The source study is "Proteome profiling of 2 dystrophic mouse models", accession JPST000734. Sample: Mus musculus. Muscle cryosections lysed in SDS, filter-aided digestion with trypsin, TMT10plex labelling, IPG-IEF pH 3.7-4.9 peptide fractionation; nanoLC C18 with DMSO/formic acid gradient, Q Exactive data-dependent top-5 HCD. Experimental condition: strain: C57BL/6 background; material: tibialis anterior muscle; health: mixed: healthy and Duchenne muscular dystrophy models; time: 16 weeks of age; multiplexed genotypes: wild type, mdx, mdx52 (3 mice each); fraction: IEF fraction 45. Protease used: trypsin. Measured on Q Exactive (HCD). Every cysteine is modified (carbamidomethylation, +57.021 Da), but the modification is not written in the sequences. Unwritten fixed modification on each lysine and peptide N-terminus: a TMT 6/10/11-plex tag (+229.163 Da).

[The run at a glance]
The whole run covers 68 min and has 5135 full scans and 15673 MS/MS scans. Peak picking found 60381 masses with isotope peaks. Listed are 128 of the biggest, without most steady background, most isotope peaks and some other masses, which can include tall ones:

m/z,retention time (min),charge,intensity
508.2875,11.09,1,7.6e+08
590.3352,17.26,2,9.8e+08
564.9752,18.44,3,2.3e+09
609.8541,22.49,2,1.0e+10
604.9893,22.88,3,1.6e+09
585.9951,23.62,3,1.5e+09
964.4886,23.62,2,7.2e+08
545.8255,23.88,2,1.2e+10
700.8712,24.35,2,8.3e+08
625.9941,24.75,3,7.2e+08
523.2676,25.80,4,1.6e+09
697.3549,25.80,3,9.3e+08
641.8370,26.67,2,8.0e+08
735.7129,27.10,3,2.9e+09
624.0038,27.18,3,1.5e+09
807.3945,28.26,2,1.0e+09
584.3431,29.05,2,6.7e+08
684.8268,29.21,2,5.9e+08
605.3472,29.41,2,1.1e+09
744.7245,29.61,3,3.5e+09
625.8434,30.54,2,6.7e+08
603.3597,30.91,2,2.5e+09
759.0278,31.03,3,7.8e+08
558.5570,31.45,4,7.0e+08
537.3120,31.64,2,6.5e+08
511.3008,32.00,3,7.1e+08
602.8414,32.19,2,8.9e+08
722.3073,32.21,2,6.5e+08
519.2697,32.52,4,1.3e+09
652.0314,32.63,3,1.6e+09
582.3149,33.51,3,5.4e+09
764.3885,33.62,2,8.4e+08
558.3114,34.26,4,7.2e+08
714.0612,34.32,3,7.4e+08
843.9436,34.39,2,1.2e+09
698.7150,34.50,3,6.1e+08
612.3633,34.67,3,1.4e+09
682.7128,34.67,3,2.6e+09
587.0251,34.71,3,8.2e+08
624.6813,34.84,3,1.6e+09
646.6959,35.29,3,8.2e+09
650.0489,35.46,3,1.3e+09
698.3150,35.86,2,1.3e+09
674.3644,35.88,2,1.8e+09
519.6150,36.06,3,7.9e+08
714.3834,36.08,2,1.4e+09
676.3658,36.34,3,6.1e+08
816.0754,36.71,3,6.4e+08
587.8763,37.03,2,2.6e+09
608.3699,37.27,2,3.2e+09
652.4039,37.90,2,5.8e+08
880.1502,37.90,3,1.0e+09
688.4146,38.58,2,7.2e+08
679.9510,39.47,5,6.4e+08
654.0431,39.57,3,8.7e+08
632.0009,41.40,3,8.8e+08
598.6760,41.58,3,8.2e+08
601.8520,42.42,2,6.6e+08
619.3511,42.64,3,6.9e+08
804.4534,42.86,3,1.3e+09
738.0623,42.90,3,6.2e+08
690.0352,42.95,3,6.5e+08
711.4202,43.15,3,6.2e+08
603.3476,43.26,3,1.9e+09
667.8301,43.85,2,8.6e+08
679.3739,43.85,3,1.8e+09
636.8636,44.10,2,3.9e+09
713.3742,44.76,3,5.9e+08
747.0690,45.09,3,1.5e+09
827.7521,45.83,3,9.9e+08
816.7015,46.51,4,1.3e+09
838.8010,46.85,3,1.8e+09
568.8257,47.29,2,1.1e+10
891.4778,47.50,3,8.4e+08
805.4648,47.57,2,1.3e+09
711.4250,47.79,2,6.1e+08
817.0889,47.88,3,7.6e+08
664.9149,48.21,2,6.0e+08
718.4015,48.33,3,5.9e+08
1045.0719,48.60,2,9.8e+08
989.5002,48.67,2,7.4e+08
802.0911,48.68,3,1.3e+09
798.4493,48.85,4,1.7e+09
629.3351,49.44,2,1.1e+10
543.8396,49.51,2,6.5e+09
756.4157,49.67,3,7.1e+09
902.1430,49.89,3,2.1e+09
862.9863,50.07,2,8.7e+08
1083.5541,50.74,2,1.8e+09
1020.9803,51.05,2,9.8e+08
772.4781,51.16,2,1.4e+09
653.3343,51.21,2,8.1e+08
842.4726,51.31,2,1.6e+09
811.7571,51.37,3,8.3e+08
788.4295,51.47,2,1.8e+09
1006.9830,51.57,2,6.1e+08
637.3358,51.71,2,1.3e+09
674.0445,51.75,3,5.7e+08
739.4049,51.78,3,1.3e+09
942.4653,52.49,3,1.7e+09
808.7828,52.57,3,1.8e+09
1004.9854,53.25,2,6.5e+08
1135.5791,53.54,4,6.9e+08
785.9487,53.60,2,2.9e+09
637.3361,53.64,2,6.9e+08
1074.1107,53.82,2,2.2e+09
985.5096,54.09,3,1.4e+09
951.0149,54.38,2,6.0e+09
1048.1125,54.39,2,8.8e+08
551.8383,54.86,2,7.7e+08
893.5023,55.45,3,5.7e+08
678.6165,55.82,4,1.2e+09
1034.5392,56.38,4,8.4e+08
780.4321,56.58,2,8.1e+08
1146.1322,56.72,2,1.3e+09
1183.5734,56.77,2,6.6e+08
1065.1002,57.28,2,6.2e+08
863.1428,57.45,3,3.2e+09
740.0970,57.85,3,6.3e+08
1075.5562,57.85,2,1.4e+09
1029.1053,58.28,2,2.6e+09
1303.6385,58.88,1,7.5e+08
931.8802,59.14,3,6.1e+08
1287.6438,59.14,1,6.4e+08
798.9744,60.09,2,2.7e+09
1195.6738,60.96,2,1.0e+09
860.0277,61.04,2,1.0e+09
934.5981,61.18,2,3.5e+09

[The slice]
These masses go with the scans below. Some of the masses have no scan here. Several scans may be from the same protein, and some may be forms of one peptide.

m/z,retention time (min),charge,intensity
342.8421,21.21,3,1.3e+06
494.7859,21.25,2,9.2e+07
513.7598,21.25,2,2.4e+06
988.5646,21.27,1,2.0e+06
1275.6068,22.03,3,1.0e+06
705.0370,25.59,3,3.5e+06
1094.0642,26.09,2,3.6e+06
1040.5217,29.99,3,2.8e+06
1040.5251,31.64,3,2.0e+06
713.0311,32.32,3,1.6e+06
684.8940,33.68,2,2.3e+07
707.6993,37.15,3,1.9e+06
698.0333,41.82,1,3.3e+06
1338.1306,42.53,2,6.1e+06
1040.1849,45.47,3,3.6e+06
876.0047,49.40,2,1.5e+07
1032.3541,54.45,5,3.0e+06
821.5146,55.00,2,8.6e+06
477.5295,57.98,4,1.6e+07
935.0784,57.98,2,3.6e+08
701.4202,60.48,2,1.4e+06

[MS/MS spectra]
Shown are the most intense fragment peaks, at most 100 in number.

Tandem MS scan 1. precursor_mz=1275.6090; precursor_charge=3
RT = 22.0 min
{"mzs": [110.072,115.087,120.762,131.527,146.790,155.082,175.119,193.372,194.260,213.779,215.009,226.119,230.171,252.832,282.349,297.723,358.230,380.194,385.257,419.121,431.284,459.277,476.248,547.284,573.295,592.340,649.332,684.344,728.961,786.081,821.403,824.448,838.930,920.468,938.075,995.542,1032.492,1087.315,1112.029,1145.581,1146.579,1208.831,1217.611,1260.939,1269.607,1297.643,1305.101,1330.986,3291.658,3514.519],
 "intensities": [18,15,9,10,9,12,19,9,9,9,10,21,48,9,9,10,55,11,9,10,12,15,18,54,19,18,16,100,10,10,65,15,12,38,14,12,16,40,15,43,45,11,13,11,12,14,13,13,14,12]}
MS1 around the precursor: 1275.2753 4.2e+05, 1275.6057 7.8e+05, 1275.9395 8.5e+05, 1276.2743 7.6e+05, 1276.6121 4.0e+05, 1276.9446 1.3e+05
Candidate: QTPERPTEEPGPQEEEGETAGEAPQVHHAATER selected as M+1
Confidence in the match: 0.90
Other possibilities: none found
From: Spectrin beta chain, erythrocytic (Sptb, P15508)
Annotated peaks: 175.119 [y1]; 476.248 [y4]; 547.284 [y5]; 684.344 [y6]; 821.403 [y7]; 920.468 [y8]; 1145.581 [y10]; 573.295 [y10++]; 358.230 [b1]; 459.277 [b2]; 649.332 [b9++]; 838.930 [b13++]; 1032.492 [b16++]; 824.448 [b5-NH3]; 431.284 [a2]; 1269.607 [precursor-NH3+++]; 155.082 [internal PG]; 226.119 [internal PQ]; 380.194 [internal PGPQ]; 110.072 [imm(H)]; 230.171 [cleaved tag]; 1146.579 [y10 isotope]

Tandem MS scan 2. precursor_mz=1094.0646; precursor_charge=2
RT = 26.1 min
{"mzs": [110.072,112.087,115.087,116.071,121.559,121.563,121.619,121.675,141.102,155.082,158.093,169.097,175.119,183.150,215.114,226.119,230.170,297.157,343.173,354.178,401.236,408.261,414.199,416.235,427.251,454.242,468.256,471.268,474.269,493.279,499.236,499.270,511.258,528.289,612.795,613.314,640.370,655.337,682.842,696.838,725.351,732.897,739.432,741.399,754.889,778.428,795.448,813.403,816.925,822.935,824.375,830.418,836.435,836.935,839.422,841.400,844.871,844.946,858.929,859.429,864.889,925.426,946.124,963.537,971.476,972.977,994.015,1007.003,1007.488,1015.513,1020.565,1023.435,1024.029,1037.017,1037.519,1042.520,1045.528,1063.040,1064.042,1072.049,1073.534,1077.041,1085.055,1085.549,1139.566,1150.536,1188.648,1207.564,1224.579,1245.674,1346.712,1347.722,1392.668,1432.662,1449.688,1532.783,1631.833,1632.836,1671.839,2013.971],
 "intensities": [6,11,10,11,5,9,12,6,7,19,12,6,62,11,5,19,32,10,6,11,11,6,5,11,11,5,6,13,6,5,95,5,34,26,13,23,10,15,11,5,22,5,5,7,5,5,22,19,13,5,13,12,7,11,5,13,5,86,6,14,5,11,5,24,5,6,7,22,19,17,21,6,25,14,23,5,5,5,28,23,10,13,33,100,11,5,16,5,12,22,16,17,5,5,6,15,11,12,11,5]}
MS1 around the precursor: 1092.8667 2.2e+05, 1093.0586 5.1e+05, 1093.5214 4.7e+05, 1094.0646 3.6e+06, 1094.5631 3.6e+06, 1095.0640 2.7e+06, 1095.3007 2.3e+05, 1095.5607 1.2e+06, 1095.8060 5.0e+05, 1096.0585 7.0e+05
Candidate: N(-nh3)GDRGETGPAGPAGPIGPAGAR
Confidence in the match: 0.65
Other possibilities: none found
From: Collagen alpha-1(I) chain (Col1a1, P11087), if the peptide is right
Annotated peaks: 175.119 [y1]; 471.268 [y5]; 528.289 [y6]; 795.448 [y9]; 963.537 [y11]; 1020.565 [y12]; 1188.648 [y14]; 1245.674 [y15]; 1346.712 [y16]; 1532.783 [y18]; 844.946 [y19++]; 499.236 [b3]; 655.337 [b4]; 841.400 [b6]; 1224.579 [b11]; 612.795 [b11++]; 1392.668 [b13]; 696.838 [b13++]; 1449.688 [b14]; 725.351 [b14++]; 830.418 [b16++]; 858.929 [b17++]; 971.476 [b20++]; 1007.003 [b21++]; 158.093 [y1-NH3]; 454.242 [y5-NH3]; 511.258 [y6-NH3]; 778.428 [y9-NH3]; 836.435 [y19-NH3++]; 824.375 [b6-NH3]; 925.426 [b7-NH3]; 1150.536 [b10-NH3]; 1207.564 [b11-NH3]; 1432.662 [b14-NH3]; 813.403 [a6]; 1085.055 [precursor-H2O++]; 1085.549 [precursor-NH3++]; 141.102 [internal PA-CO]; 155.082 [internal GP]; 169.097 [internal PA]; 226.119 [internal GPA]; 297.157 [internal AGPA]; 343.173 [internal RGE]; 493.279 [internal PAGPIG]; 112.087 [imm(R-NH3)]; 230.170 [cleaved tag]; 836.935 [y19-NH3++ isotope]; 1347.722 [y16 isotope]

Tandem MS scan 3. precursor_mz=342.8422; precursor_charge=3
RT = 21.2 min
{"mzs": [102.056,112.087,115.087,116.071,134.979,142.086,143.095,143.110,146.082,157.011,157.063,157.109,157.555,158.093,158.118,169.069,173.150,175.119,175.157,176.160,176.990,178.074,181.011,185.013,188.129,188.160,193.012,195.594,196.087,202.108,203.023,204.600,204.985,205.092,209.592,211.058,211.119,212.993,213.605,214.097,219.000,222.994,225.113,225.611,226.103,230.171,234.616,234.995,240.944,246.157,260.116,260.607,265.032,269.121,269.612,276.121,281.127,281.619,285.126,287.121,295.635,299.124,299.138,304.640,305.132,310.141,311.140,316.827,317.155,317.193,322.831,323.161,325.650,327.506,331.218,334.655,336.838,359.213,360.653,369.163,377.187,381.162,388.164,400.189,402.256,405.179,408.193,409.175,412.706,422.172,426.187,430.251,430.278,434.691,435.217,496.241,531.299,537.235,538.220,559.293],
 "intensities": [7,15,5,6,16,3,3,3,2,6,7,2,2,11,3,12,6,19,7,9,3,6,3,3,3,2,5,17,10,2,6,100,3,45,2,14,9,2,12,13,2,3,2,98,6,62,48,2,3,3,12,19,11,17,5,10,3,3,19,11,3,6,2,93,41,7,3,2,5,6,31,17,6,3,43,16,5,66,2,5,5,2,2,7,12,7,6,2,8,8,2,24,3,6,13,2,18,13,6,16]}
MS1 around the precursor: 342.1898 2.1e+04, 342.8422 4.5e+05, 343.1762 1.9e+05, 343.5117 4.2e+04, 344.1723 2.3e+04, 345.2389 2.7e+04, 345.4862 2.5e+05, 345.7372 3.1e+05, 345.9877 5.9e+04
Candidate: EAELAAR plus a calcium ion in place of two protons (+37.947 Da), site not determined
Confidence in the match: 0.90
Other possibilities: none found
From: Protein NDRG2 (Ndrg2, Q9QYG0)
Annotated peaks: 175.119 [y1]; 246.157 [y2]; 317.193 [y3]; 430.278 [y4]; 299.138 [y5++]; 334.655 [y6++]; 359.213 [b1]; 430.251 [b2]; 157.109 [y1-H2O]; 158.093 [y1-NH3]; 325.650 [y6-H2O++]; 331.218 [a1]; 402.256 [a2]; 336.838 [precursor-H2O+++]; 102.056 [imm(E)]; 112.087 [imm(R-NH3)]; 230.171 [cleaved tag]

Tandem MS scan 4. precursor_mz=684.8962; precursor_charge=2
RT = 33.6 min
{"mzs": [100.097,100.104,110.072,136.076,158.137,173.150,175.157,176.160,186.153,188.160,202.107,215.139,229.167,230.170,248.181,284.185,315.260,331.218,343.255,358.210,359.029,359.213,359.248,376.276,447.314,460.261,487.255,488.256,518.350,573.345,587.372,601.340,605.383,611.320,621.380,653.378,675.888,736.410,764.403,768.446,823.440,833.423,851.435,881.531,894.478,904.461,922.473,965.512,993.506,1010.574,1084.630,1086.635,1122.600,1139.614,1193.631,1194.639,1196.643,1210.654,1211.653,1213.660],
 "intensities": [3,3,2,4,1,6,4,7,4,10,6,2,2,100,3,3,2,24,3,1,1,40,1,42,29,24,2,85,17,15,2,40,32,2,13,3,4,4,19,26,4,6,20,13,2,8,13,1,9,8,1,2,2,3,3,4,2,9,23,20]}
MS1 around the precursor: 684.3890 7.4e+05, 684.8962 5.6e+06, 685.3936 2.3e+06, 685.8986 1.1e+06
Candidate: EEIYSAAK
Confidence in the match: 0.99
Other possibilities: none found
From: Estradiol 17-beta-dehydrogenase 11 (Hsd17b11, Q9EQ06)
Annotated peaks: 376.276 [y1]; 447.314 [y2]; 518.350 [y3]; 605.383 [y4]; 768.446 [y5]; 881.531 [y6]; 1010.574 [y7]; 359.213 [b1]; 488.256 [b2]; 601.340 [b3]; 764.403 [b4]; 851.435 [b5]; 922.473 [b6]; 993.506 [b7]; 359.248 [y1-NH3]; 587.372 [y4-H2O]; 833.423 [b5-H2O]; 904.461 [b6-H2O]; 331.218 [a1]; 460.261 [a2]; 573.345 [a3]; 736.410 [a4]; 823.440 [a5]; 894.478 [a6]; 965.512 [a7]; 675.888 [precursor-H2O++]; 136.076 [imm(Y)]; 230.170 [cleaved tag]

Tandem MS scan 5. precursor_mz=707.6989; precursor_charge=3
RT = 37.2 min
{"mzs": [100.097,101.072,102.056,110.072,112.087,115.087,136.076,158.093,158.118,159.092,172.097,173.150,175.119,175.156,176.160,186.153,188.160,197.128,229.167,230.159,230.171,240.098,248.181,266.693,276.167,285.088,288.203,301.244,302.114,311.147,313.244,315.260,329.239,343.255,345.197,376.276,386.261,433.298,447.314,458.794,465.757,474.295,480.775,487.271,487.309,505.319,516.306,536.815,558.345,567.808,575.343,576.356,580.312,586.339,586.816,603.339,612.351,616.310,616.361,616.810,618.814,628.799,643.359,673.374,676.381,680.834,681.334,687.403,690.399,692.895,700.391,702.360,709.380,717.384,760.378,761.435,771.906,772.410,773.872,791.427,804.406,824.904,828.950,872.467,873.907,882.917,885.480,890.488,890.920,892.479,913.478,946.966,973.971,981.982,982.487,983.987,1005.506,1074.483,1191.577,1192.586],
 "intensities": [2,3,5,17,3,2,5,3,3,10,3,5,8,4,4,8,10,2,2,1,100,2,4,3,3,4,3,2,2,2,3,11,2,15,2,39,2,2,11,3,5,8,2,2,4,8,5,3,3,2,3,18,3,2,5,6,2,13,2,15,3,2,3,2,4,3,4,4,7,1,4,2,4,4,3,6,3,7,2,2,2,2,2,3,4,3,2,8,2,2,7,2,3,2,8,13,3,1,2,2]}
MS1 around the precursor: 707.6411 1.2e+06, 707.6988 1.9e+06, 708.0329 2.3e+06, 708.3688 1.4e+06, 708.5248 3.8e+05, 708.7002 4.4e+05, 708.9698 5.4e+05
Candidate: LMENGRWDEANAEK
Confidence in the match: 0.99
Other possibilities: none found
From: Oxysterol-binding protein 1 (Osbp, Q3B7Z2)
Annotated peaks: 376.276 [y1]; 505.319 [y2]; 576.356 [y3]; 690.399 [y4]; 761.435 [y5]; 1005.506 [y7]; 1191.577 [y8]; 343.255 [b1]; 474.295 [b2]; 603.339 [b3]; 717.384 [b4]; 465.757 [b6++]; 616.310 [b8++]; 680.834 [b9++]; 487.309 [y2-H2O]; 558.345 [y3-H2O]; 673.374 [y4-NH3]; 872.467 [y6-H2O]; 913.478 [b6-NH3]; 315.260 [a1]; 575.343 [a3]; 102.056 [imm(E)]; 112.087 [imm(R-NH3)]; 159.092 [imm(W)]; 230.171 [cleaved tag]; 616.810 [b8++ isotope]; 681.334 [b9++ isotope]; 1192.586 [y8 isotope]

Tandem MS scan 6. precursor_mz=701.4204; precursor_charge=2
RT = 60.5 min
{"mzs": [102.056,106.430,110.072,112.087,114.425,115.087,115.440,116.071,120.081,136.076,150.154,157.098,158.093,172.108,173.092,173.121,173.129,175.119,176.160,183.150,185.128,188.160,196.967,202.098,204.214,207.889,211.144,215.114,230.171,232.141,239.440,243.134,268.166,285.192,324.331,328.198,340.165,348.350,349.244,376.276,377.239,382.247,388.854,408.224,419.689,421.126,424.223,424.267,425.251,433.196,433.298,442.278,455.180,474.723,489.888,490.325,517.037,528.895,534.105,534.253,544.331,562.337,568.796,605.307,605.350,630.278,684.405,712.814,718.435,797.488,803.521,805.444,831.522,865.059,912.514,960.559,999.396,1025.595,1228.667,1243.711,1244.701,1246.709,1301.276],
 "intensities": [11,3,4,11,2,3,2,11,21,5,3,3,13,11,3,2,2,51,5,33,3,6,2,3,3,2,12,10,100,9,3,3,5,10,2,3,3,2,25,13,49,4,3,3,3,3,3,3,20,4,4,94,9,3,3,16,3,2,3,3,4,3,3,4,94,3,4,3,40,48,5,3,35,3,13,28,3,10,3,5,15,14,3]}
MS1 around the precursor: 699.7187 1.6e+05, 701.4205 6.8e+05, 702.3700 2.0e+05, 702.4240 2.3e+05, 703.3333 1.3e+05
Candidate: FLDLLEPLGR
Confidence in the match: 0.99
Other possibilities: none found
From: Spectrin beta chain, erythrocytic (Sptb, P15508)
Annotated peaks: 175.119 [y1]; 232.141 [y2]; 442.278 [y4]; 684.405 [y6]; 797.488 [y7]; 912.514 [y8]; 1025.595 [y9]; 377.239 [b1]; 490.325 [b2]; 605.350 [b3]; 718.435 [b4]; 831.522 [b5]; 960.559 [b6]; 158.093 [y1-NH3]; 215.114 [y2-NH3]; 328.198 [y3-NH3]; 424.267 [y4-H2O]; 425.251 [y4-NH3]; 349.244 [a1]; 803.521 [a5]; 183.150 [internal PL-CO]; 211.144 [internal PL]; 243.134 [internal LE]; 268.166 [internal PLG]; 102.056 [imm(E)]; 112.087 [imm(R-NH3)]; 120.081 [imm(F)]; 230.171 [cleaved tag]

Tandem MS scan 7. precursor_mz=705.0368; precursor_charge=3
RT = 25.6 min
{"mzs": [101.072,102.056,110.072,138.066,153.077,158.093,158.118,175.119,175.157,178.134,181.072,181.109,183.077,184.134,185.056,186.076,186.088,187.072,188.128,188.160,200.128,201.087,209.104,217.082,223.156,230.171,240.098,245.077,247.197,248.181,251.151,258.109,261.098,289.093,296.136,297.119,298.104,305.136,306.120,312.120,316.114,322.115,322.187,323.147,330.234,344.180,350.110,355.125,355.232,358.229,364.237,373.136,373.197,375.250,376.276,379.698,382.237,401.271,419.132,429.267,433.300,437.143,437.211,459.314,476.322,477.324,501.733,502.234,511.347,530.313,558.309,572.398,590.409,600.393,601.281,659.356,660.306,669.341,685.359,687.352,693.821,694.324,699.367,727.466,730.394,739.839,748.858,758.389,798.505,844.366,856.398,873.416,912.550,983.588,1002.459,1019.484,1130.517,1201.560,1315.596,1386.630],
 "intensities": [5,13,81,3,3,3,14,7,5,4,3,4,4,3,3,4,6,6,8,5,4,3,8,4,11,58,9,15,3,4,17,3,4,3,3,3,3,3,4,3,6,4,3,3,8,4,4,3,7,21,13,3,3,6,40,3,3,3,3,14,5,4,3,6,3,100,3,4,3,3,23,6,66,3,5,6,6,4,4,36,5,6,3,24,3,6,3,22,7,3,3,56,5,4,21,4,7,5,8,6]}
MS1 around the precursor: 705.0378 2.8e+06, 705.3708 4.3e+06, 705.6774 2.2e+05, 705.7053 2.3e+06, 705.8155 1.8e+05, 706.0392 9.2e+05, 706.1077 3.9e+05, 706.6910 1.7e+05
Candidate: QAEEADEQANAHLTK
Confidence in the match: 0.99
Other possibilities: none found
From: Myosin-3 (Myh3, P13541)
Annotated peaks: 376.276 [y1]; 477.324 [y2]; 590.409 [y3]; 727.466 [y4]; 364.237 [y4++]; 798.505 [y5]; 912.550 [y6]; 983.588 [y7]; 358.229 [b1]; 429.267 [b2]; 558.309 [b3]; 687.352 [b4]; 758.389 [b5]; 873.416 [b6]; 1002.459 [b7]; 1130.517 [b8]; 1201.560 [b9]; 1315.596 [b10]; 1386.630 [b11]; 459.314 [y2-H2O]; 572.398 [y3-H2O]; 355.232 [y4-H2O++]; 669.341 [b4-H2O]; 856.398 [b6-NH3]; 330.234 [a1]; 401.271 [a2]; 530.313 [a3]; 659.356 [a4]; 730.394 [a5]; 699.367 [precursor-NH3+++]; 158.093 [internal AN-CO]; 181.109 [internal AH-CO]; 183.077 [internal AE-H2O]; 186.088 [internal AN]; 187.072 [internal AD]; 201.087 [internal AE]; 209.104 [internal AH]; 217.082 [internal DE-CO]; 223.156 [internal HL-CO]; 240.098 [internal EQ-H2O]; 245.077 [internal DE]; 251.151 [internal HL]; 258.109 [internal EQ]; 298.104 [internal EAD-H2O]; 316.114 [internal EAD]; 322.187 [internal AHL]; 323.147 [internal NAH]; 355.125 [internal DEQ-H2O]; 373.136 [internal DEQ]; 101.072 [imm(Q)]; 102.056 [imm(E)]; 110.072 [imm(H)]; 230.171 [cleaved tag]

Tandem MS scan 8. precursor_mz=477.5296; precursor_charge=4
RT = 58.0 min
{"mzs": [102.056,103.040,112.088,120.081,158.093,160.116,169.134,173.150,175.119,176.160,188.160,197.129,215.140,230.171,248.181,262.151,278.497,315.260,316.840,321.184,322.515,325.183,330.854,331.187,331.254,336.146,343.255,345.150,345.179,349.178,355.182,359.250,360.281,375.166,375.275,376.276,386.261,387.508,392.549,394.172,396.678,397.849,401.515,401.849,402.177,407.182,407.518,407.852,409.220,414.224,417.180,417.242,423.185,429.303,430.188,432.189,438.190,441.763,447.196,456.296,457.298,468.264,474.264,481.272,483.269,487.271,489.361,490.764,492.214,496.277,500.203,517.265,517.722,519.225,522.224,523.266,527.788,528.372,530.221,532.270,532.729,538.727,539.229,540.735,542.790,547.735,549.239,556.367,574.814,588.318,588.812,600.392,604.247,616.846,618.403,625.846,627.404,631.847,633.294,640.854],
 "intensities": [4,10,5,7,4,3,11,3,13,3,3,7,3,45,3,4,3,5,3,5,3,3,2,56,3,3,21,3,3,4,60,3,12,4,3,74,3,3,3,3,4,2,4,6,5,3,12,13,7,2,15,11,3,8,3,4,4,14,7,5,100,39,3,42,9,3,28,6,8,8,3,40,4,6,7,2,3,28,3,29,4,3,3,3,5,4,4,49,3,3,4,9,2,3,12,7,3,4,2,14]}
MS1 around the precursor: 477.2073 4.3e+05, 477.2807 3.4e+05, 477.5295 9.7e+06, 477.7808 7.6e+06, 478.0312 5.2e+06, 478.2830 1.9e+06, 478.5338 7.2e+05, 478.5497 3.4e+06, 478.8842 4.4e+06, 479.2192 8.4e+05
Candidate: LNVAPVSDIIEIK with a calcium ion in place of two protons (+37.947 Da) (unlocalised)
Confidence in the match: 0.90
Other possibilities: none found
From: Electron transfer flavoprotein subunit alpha, mitochondrial (Etfa, Q99LC5)
Annotated peaks: 376.276 [y1]; 489.361 [y2]; 618.403 [y3]; 542.790 [y7++]; 640.854 [y9++]; 343.255 [b1]; 457.298 [b2]; 556.367 [b3]; 627.404 [b4]; 359.250 [y1-NH3]; 600.392 [y3-H2O]; 490.764 [y6-NH3++]; 631.847 [y9-H2O++]; 315.260 [a1]; 429.303 [a2]; 528.372 [a3]; 102.056 [imm(E)]; 230.171 [cleaved tag]

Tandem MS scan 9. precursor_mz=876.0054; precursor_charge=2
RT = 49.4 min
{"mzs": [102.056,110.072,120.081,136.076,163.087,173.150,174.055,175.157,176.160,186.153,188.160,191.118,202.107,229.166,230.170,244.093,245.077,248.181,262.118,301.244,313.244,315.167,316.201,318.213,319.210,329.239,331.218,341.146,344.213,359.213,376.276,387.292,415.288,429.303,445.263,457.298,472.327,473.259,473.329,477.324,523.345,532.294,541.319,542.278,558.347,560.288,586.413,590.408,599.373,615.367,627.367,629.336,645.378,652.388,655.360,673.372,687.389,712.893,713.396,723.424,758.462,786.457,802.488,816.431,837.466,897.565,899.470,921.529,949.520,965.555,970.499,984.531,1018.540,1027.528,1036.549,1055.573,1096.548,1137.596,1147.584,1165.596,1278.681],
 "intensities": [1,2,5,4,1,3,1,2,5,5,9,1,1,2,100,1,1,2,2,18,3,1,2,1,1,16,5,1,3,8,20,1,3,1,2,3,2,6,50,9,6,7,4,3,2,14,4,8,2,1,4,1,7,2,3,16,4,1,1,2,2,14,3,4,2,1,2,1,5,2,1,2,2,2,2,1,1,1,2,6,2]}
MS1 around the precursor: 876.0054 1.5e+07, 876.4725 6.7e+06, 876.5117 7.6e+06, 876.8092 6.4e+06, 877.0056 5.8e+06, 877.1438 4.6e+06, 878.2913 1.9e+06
Candidate: ENSLLYSEIPK
Confidence in the match: 0.99
Other possibilities: none found
From: Dipeptidyl peptidase 9 (Dpp9, Q8BVG4)
Annotated peaks: 376.276 [y1]; 473.329 [y2]; 586.413 [y3]; 802.488 [y5]; 965.555 [y6]; 359.213 [b1]; 473.259 [b2]; 560.288 [b3]; 673.372 [b4]; 786.457 [b5]; 949.520 [b6]; 1036.549 [b7]; 1165.596 [b8]; 1278.681 [b9]; 542.278 [b3-H2O]; 655.360 [b4-H2O]; 1018.540 [b7-H2O]; 1147.584 [b8-H2O]; 331.218 [a1]; 445.263 [a2]; 532.294 [a3]; 645.378 [a4]; 758.462 [a5]; 921.529 [a6]; 1137.596 [a8]; 315.167 [internal NSL]; 102.056 [imm(E)]; 136.076 [imm(Y)]; 230.170 [cleaved tag]
Apparently also in the isolation window: VPDGKPENEFAFNAEFK [z=3] - 523.345 [y2]; 541.319 [b3]; 652.388 [y3]; 723.424 [y4]; 837.466 [y5]; 984.531 [y6]; 1055.573 [y7]

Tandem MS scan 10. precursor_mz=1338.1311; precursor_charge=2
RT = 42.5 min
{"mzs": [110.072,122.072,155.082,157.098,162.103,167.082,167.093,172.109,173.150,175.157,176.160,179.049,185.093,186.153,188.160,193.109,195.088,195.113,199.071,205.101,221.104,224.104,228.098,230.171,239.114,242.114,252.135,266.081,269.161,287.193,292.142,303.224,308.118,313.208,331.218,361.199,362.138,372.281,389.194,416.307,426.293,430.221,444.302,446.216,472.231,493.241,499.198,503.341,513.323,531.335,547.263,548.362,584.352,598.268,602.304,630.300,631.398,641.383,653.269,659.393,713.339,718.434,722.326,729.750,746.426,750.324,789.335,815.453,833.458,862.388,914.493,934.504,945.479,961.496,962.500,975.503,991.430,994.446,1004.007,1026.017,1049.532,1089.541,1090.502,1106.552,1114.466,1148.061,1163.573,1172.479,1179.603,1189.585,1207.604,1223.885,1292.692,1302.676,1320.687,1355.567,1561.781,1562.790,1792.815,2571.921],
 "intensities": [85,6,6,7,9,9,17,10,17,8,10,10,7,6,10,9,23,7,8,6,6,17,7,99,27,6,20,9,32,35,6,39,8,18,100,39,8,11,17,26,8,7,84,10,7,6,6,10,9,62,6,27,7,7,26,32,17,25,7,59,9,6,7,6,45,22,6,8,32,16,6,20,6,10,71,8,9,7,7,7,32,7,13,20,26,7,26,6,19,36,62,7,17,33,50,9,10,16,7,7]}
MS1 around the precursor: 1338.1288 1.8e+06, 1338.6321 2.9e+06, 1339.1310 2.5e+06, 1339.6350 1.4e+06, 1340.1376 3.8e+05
Candidate: TLSQSSESGTLPSGPPGHTMEVSC
Confidence in the match: 0.99
Other possibilities: none found
From: Protein NDRG2 (Ndrg2, Q9QYG0)
Annotated peaks: 179.049 [y1]; 266.081 [y2]; 1114.466 [y10]; 1355.567 [y13]; 331.218 [b1]; 444.302 [b2]; 531.335 [b3]; 659.393 [b4]; 746.426 [b5]; 833.458 [b6]; 962.500 [b7]; 1049.532 [b8]; 1106.552 [b9]; 1207.604 [b10]; 1320.687 [b11]; 1561.781 [b14]; 1026.017 [b19++]; 426.293 [b2-H2O]; 513.323 [b3-H2O]; 641.383 [b4-H2O]; 815.453 [b6-H2O]; 945.479 [b7-NH3]; 1189.585 [b10-H2O]; 1302.676 [b11-H2O]; 303.224 [a1]; 416.307 [a2]; 503.341 [a3]; 631.398 [a4]; 718.434 [a5]; 934.504 [a7]; 1179.603 [a10]; 1292.692 [a11]; 155.082 [internal GP]; 157.098 [internal PS-CO]; 167.082 [internal PS-H2O]; 167.093 [internal GH-CO]; 185.093 [internal PS]; 195.088 [internal GH]; 195.113 [internal PP]; 221.104 [internal HT-H2O]; 224.104 [internal PSG-H2O]; 239.114 [internal HT]; 242.114 [internal PSG]; 252.135 [internal GPP]; 292.142 [internal PGH]; 362.138 [internal TME]; 389.194 [internal PPGH]; 493.241 [internal PSGPPG]; 499.198 [internal HTME]; 653.269 [internal PGHTME]; 110.072 [imm(H)]; 230.171 [cleaved tag]; 1562.790 [b14 isotope]

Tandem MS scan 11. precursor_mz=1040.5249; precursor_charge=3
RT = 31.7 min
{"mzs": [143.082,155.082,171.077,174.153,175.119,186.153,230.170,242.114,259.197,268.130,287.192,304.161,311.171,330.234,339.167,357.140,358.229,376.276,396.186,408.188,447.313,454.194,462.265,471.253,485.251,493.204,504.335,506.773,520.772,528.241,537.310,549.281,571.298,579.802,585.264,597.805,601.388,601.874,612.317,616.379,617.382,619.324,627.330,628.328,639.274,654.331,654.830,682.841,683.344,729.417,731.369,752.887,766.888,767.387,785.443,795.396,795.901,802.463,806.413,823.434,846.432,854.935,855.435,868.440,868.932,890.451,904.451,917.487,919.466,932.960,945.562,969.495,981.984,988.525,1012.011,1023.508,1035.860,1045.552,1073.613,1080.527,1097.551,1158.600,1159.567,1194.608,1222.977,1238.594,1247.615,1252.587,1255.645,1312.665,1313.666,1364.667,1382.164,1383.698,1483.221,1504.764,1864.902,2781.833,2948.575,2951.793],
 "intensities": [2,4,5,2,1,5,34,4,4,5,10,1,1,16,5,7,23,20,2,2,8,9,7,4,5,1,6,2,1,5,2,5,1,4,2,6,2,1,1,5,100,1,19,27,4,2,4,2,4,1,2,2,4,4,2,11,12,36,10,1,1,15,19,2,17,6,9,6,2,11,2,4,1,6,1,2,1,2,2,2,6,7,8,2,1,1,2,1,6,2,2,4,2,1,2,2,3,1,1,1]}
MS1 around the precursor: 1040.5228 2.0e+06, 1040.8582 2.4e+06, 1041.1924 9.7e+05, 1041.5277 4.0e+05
Candidate: GAPGDRGEAGPP(ox)GPAGFAGPP(ox)GADGQP(ox)GAK
Confidence in the match: 0.75
Other possibilities: none found
From: Collagen alpha-1(I) chain (Col1a1, P11087), if the peptide is right
Annotated peaks: 376.276 [y1]; 447.313 [y2]; 504.335 [y3]; 617.382 [y4]; 802.463 [y6]; 917.487 [y7]; 988.525 [y8]; 1045.552 [y9]; 1158.600 [y10]; 579.802 [y10++]; 1255.645 [y11]; 628.328 [y11++]; 1312.665 [y12]; 1383.698 [y13]; 1012.011 [y20++]; 287.192 [b1]; 358.229 [b2]; 627.330 [b5]; 969.495 [b8]; 485.251 [b8++]; 520.772 [b9++]; 1097.551 [b10]; 549.281 [b10++]; 1194.608 [b11]; 597.805 [b11++]; 654.331 [b12++]; 1364.667 [b13]; 682.841 [b13++]; 731.369 [b14++]; 766.888 [b15++]; 795.396 [b16++]; 868.932 [b17++]; 904.451 [b18++]; 1864.902 [b19]; 932.960 [b19++]; 785.443 [y6-NH3]; 619.324 [y11-H2O++]; 823.434 [b7-NH3]; 1023.508 [b9-NH3]; 1080.527 [b10-NH3]; 259.197 [a1]; 330.234 [a2]; 143.082 [internal P(ox)G-CO]; 155.082 [internal PG]; 171.077 [internal P(ox)G]; 242.114 [internal QP(ox)]; 268.130 [internal GPP(ox)]; 339.167 [internal AGPP(ox)]; 357.140 [internal P(ox)GAD]; 396.186 [internal P(ox)GPAG]; 454.194 [internal PP(ox)GAD]; 230.170 [cleaved tag]; 767.387 [b15++ isotope]; 795.901 [b16++ isotope]; 1313.666 [y12 isotope]

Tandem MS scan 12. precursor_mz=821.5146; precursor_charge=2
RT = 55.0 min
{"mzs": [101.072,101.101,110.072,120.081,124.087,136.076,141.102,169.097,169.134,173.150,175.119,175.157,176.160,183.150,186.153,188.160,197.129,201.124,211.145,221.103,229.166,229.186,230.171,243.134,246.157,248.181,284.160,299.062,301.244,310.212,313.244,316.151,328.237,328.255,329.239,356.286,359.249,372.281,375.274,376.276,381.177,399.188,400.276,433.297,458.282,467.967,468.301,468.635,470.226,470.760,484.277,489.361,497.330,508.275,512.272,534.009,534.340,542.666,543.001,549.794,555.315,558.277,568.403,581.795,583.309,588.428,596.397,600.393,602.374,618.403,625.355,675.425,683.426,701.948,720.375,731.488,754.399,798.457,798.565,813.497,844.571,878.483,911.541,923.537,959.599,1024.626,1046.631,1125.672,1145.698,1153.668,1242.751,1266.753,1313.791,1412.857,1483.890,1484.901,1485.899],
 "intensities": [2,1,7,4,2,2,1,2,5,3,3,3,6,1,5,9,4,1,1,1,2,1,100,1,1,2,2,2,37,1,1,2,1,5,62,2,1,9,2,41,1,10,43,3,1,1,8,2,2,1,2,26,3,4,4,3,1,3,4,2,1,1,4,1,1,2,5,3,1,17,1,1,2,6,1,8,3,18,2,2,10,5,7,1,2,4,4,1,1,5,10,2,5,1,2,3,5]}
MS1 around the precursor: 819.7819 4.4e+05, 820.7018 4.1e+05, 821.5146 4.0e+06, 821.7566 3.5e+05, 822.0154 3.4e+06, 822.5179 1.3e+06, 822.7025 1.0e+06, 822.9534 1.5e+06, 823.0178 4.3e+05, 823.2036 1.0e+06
Against scan 8, this peptide measures about 265.07 Da lighter. Recurring here: scan 8's y1, y2 and y3.
Candidate: VAPVSDIIEIK
Confidence in the match: 0.99
Other possibilities: none found
From: Electron transfer flavoprotein subunit alpha, mitochondrial (Etfa, Q99LC5)
Annotated peaks: 376.276 [y1]; 489.361 [y2]; 618.403 [y3]; 731.488 [y4]; 844.571 [y5]; 959.599 [y6]; 1046.631 [y7]; 1145.698 [y8]; 1242.751 [y9]; 1313.791 [y10]; 329.239 [b1]; 400.276 [b2]; 497.330 [b3]; 596.397 [b4]; 683.426 [b5]; 798.457 [b6]; 911.541 [b7]; 1024.626 [b8]; 1153.668 [b9]; 1266.753 [b10]; 359.249 [y1-NH3]; 600.393 [y3-H2O]; 301.244 [a1]; 372.281 [a2]; 568.403 [a4]; 1125.672 [a9]; 141.102 [internal AP-CO]; 169.097 [internal AP]; 169.134 [internal PV-CO]; 197.129 [internal PV]; 243.134 [internal IE]; 284.160 [internal PVS]; 316.151 [internal SDI]; 399.188 [internal PVSD]; 512.272 [internal PVSDI]; 625.355 [internal PVSDII]; 230.171 [cleaved tag]

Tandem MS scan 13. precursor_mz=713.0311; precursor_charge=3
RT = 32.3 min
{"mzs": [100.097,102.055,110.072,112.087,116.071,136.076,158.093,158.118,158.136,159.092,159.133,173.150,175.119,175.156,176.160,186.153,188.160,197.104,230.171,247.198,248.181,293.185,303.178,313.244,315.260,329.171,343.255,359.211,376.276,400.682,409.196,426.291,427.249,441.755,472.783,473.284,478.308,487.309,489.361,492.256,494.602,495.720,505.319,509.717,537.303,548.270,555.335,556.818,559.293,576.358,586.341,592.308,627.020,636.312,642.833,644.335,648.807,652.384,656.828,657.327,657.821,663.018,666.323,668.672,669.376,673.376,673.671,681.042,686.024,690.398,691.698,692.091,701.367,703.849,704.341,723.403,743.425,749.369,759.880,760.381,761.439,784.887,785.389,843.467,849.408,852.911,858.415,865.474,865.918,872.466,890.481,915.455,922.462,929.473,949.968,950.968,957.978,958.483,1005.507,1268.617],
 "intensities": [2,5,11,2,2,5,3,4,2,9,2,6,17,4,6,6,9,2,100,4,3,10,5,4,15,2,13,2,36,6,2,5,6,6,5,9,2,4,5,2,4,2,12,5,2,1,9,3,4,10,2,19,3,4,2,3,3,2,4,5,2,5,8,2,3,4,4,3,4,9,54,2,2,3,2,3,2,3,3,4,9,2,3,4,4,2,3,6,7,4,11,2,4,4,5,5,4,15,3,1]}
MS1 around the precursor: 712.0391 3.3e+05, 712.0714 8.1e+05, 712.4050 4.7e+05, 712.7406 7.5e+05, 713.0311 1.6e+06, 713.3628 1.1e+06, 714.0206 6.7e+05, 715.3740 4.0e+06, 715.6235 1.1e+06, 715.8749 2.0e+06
Relative to scan 5, this peptide measures about 16.00 Da heavier. Shared peaks include scan 5's b1, y1, y2, y3, y4, y5 and y7.
Candidate: LM(ox)ENGRWDEANAEK
Confidence in the match: 0.99
Other possibilities: none found
From: Oxysterol-binding protein 1 (Osbp, Q3B7Z2)
Annotated peaks: 376.276 [y1]; 505.319 [y2]; 576.358 [y3]; 690.398 [y4]; 761.439 [y5]; 890.481 [y6]; 1005.507 [y7]; 759.880 [y11++]; 343.255 [b1]; 487.309 [y2-H2O]; 673.376 [y4-NH3]; 743.425 [y5-H2O]; 872.466 [y6-H2O]; 426.291 [b2-CH4SO]; 555.335 [b3-CH4SO]; 669.376 [b4-CH4SO]; 929.473 [b6-NH3]; 315.260 [a1]; 691.698 [precursor-CH4SO+++]; 102.055 [imm(E)]; 112.087 [imm(R-NH3)]; 159.092 [imm(W)]; 230.171 [cleaved tag]; 760.381 [y11++ isotope]

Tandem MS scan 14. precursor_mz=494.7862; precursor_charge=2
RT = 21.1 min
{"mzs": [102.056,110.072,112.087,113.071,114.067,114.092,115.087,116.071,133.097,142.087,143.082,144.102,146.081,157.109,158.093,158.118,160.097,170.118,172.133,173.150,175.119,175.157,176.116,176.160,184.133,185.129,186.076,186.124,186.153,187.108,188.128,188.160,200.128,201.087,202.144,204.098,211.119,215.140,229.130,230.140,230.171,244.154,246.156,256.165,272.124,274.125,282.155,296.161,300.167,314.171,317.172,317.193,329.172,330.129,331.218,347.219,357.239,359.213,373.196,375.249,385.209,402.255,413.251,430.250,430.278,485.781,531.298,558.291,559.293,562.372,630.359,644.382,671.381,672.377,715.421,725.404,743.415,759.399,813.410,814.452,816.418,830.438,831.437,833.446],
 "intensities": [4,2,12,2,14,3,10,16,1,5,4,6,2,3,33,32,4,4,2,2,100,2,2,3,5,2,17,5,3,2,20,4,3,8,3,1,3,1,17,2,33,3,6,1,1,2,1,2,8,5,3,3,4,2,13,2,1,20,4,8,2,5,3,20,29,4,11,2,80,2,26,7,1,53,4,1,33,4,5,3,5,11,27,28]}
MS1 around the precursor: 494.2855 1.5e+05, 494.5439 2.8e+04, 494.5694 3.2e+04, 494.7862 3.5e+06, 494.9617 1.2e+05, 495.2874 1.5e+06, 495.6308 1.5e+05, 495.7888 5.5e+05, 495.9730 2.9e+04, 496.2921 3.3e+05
Against scan 3, this peptide measures about 37.95 Da lighter. Shared peaks include scan 3's b1, b2, y1, y2, y3 and y4.
Candidate: EAELAAR
Confidence in the match: 0.98
Other possibilities: none found
From: Protein NDRG2 (Ndrg2, Q9QYG0)
Annotated peaks: 175.119 [y1]; 246.156 [y2]; 317.193 [y3]; 430.278 [y4]; 630.359 [y6]; 359.213 [b1]; 430.250 [b2]; 559.293 [b3]; 672.377 [b4]; 743.415 [b5]; 814.452 [b6]; 157.109 [y1-H2O]; 158.093 [y1-NH3]; 229.130 [y2-NH3]; 300.167 [y3-NH3]; 413.251 [y4-NH3]; 725.404 [b5-H2O]; 331.218 [a1]; 402.255 [a2]; 531.298 [a3]; 644.382 [a4]; 715.421 [a5]; 485.781 [precursor-H2O++]; 115.087 [internal AA-CO]; 143.082 [internal AA]; 185.129 [internal LA]; 201.087 [internal AE]; 256.165 [internal LAA]; 296.161 [internal AEL-H2O]; 314.171 [internal AEL]; 385.209 [internal AELA]; 102.056 [imm(E)]; 112.087 [imm(R-NH3)]; 230.171 [cleaved tag]

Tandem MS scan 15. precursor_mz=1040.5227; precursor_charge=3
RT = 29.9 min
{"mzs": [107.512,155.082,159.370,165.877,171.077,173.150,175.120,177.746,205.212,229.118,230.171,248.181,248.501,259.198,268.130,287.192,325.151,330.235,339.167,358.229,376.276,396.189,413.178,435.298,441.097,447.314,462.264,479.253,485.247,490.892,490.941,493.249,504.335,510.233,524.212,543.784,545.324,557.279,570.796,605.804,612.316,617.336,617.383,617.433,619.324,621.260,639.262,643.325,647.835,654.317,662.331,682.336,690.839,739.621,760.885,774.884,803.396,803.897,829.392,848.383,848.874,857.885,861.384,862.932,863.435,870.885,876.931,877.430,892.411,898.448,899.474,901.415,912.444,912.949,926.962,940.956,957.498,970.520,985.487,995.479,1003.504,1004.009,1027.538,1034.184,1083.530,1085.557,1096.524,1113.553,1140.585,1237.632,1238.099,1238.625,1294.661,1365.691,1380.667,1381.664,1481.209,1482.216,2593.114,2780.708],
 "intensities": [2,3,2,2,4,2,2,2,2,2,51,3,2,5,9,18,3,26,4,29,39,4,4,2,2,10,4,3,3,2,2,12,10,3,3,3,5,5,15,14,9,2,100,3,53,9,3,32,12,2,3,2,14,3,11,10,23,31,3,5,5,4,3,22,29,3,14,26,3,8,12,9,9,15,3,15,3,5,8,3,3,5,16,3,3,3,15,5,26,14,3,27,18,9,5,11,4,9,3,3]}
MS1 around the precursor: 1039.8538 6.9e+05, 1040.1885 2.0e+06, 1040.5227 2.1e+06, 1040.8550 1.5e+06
Candidate: GAP(ox)GDRGEAGPP(ox)GPAGFAGPPGADGQP(ox)GAK
Confidence in the match: 0.70
Other possibilities: none found
From: Collagen alpha-1(I) chain (Col1a1, P11087), if the peptide is right
Annotated peaks: 376.276 [y1]; 447.314 [y2]; 504.335 [y3]; 617.383 [y4]; 1004.009 [y20++]; 1381.664 [y28++]; 287.192 [b1]; 358.229 [b2]; 643.325 [b5]; 985.487 [b8]; 493.249 [b8++]; 1113.553 [b10]; 557.279 [b10++]; 605.804 [b11++]; 662.331 [b12++]; 1380.667 [b13]; 690.839 [b13++]; 774.884 [b15++]; 803.396 [b16++]; 876.931 [b17++]; 912.444 [b18++]; 940.956 [b19++]; 899.474 [y7-H2O]; 970.520 [y8-H2O]; 1027.538 [y9-H2O]; 1096.524 [b10-NH3]; 259.198 [a1]; 330.235 [a2]; 957.498 [a8]; 1085.557 [a10]; 155.082 [internal GP]; 171.077 [internal P(ox)G]; 268.130 [internal GPP(ox)]; 325.151 [internal GPP(ox)G]; 339.167 [internal AGPP(ox)]; 396.189 [internal P(ox)GPAG]; 230.171 [cleaved tag]; 803.897 [b16++ isotope]; 877.430 [b17++ isotope]; 912.949 [b18++ isotope]

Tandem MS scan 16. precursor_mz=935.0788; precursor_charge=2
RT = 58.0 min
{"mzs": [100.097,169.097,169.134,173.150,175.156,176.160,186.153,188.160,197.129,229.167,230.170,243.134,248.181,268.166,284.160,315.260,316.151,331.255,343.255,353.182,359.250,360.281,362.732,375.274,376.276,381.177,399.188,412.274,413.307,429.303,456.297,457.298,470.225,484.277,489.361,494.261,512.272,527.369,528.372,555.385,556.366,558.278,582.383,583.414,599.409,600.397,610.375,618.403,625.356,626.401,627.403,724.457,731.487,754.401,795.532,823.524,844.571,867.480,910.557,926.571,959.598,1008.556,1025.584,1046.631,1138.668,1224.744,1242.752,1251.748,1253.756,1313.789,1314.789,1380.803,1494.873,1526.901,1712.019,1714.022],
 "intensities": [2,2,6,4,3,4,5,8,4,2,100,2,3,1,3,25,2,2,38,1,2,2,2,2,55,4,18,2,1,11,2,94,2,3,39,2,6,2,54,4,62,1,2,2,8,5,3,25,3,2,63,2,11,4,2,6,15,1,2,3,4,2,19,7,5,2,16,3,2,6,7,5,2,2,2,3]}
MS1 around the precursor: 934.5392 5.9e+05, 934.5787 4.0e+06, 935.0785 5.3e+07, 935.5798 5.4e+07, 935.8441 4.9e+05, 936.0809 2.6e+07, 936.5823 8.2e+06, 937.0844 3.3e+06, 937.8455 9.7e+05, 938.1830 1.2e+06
Relative to scan 8, the neutral mass is about 37.95 Da lighter. Shared peaks include scan 8's b1, b2, b3, b4, y1, y2 and y3.
Candidate: LNVAPVSDIIEIK
Confidence in the match: 0.99
Other possibilities: none found
From: Electron transfer flavoprotein subunit alpha, mitochondrial (Etfa, Q99LC5)
Annotated peaks: 376.276 [y1]; 489.361 [y2]; 618.403 [y3]; 731.487 [y4]; 844.571 [y5]; 959.598 [y6]; 1046.631 [y7]; 1242.752 [y9]; 1313.789 [y10]; 1526.901 [y12]; 343.255 [b1]; 457.298 [b2]; 556.366 [b3]; 627.403 [b4]; 724.457 [b5]; 823.524 [b6]; 910.557 [b7]; 1025.584 [b8]; 1138.668 [b9]; 1251.748 [b10]; 1380.803 [b11]; 359.250 [y1-NH3]; 600.397 [y3-H2O]; 1224.744 [y9-H2O]; 610.375 [b4-NH3]; 1008.556 [b8-NH3]; 315.260 [a1]; 429.303 [a2]; 528.372 [a3]; 599.409 [a4]; 795.532 [a6]; 926.571 [precursor-NH3++]; 169.097 [internal AP]; 169.134 [internal PV-CO]; 197.129 [internal PV]; 243.134 [internal IE]; 268.166 [internal VAP]; 284.160 [internal PVS]; 316.151 [internal SDI]; 399.188 [internal PVSD]; 512.272 [internal PVSDI]; 625.356 [internal PVSDII]; 230.170 [cleaved tag]; 1314.789 [y10 isotope]

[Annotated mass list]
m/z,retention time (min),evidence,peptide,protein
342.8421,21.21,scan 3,"EAELAAR plus a calcium ion in place of two protons (+37.947 Da), site not determined",Ndrg2
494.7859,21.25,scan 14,EAELAAR,Ndrg2
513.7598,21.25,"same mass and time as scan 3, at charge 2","EAELAAR, carrying a calcium ion in place of two protons (+37.947 Da) at an undetermined site",Ndrg2
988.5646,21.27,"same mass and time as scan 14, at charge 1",EAELAAR,Ndrg2
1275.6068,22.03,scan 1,QTPERPTEEPGPQEEEGETAGEAPQVHHAATER selected as M+1,Sptb
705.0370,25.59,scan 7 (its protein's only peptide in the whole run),QAEEADEQANAHLTK,Myh3 (rests on one peptide)
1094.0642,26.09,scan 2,N(-nh3)GDRGETGPAGPAGPIGPAGAR (uncertain),"Col1a1, if the peptide is right"
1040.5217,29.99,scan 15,GAP(ox)GDRGEAGPP(ox)GPAGFAGPPGADGQP(ox)GAK (uncertain),"Col1a1, if the peptide is right"
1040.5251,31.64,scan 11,GAPGDRGEAGPP(ox)GPAGFAGPP(ox)GADGQP(ox)GAK (uncertain),"Col1a1, if the peptide is right"
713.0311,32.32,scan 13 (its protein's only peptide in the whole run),LM(ox)ENGRWDEANAEK,Osbp (rests on one peptide)
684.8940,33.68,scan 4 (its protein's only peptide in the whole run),EEIYSAAK,Hsd17b11 (rests on one peptide)
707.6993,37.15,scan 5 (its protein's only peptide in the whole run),LMENGRWDEANAEK,Osbp (rests on one peptide)
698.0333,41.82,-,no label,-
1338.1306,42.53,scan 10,TLSQSSESGTLPSGPPGHTMEVSC,Ndrg2
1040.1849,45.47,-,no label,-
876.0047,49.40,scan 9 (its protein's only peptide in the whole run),ENSLLYSEIPK,Dpp9 (rests on one peptide)
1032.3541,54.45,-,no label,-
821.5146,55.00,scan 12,VAPVSDIIEIK,Etfa
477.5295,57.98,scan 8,"LNVAPVSDIIEIK plus a calcium ion in place of two protons (+37.947 Da), site not determined",Etfa
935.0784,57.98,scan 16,LNVAPVSDIIEIK,Etfa
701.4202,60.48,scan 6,FLDLLEPLGR,Sptb

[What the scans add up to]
- Scans 1 and 6: 2 peptides of Spectrin beta chain, erythrocytic (Sptb, P15508). These scans cover residues 1452-1461 and 2071-2103 of its 2128 residues.
- Scans 3, 10 and 14: 2 peptides of Protein NDRG2 (Ndrg2, Q9QYG0). These scans cover residues 26-32 and 348-371 of its 371 residues.
- Scans 8, 12 and 16: 2 peptides of Electron transfer flavoprotein subunit alpha, mitochondrial (Etfa, Q99LC5). These scans cover residues 127-139 of its 333 residues.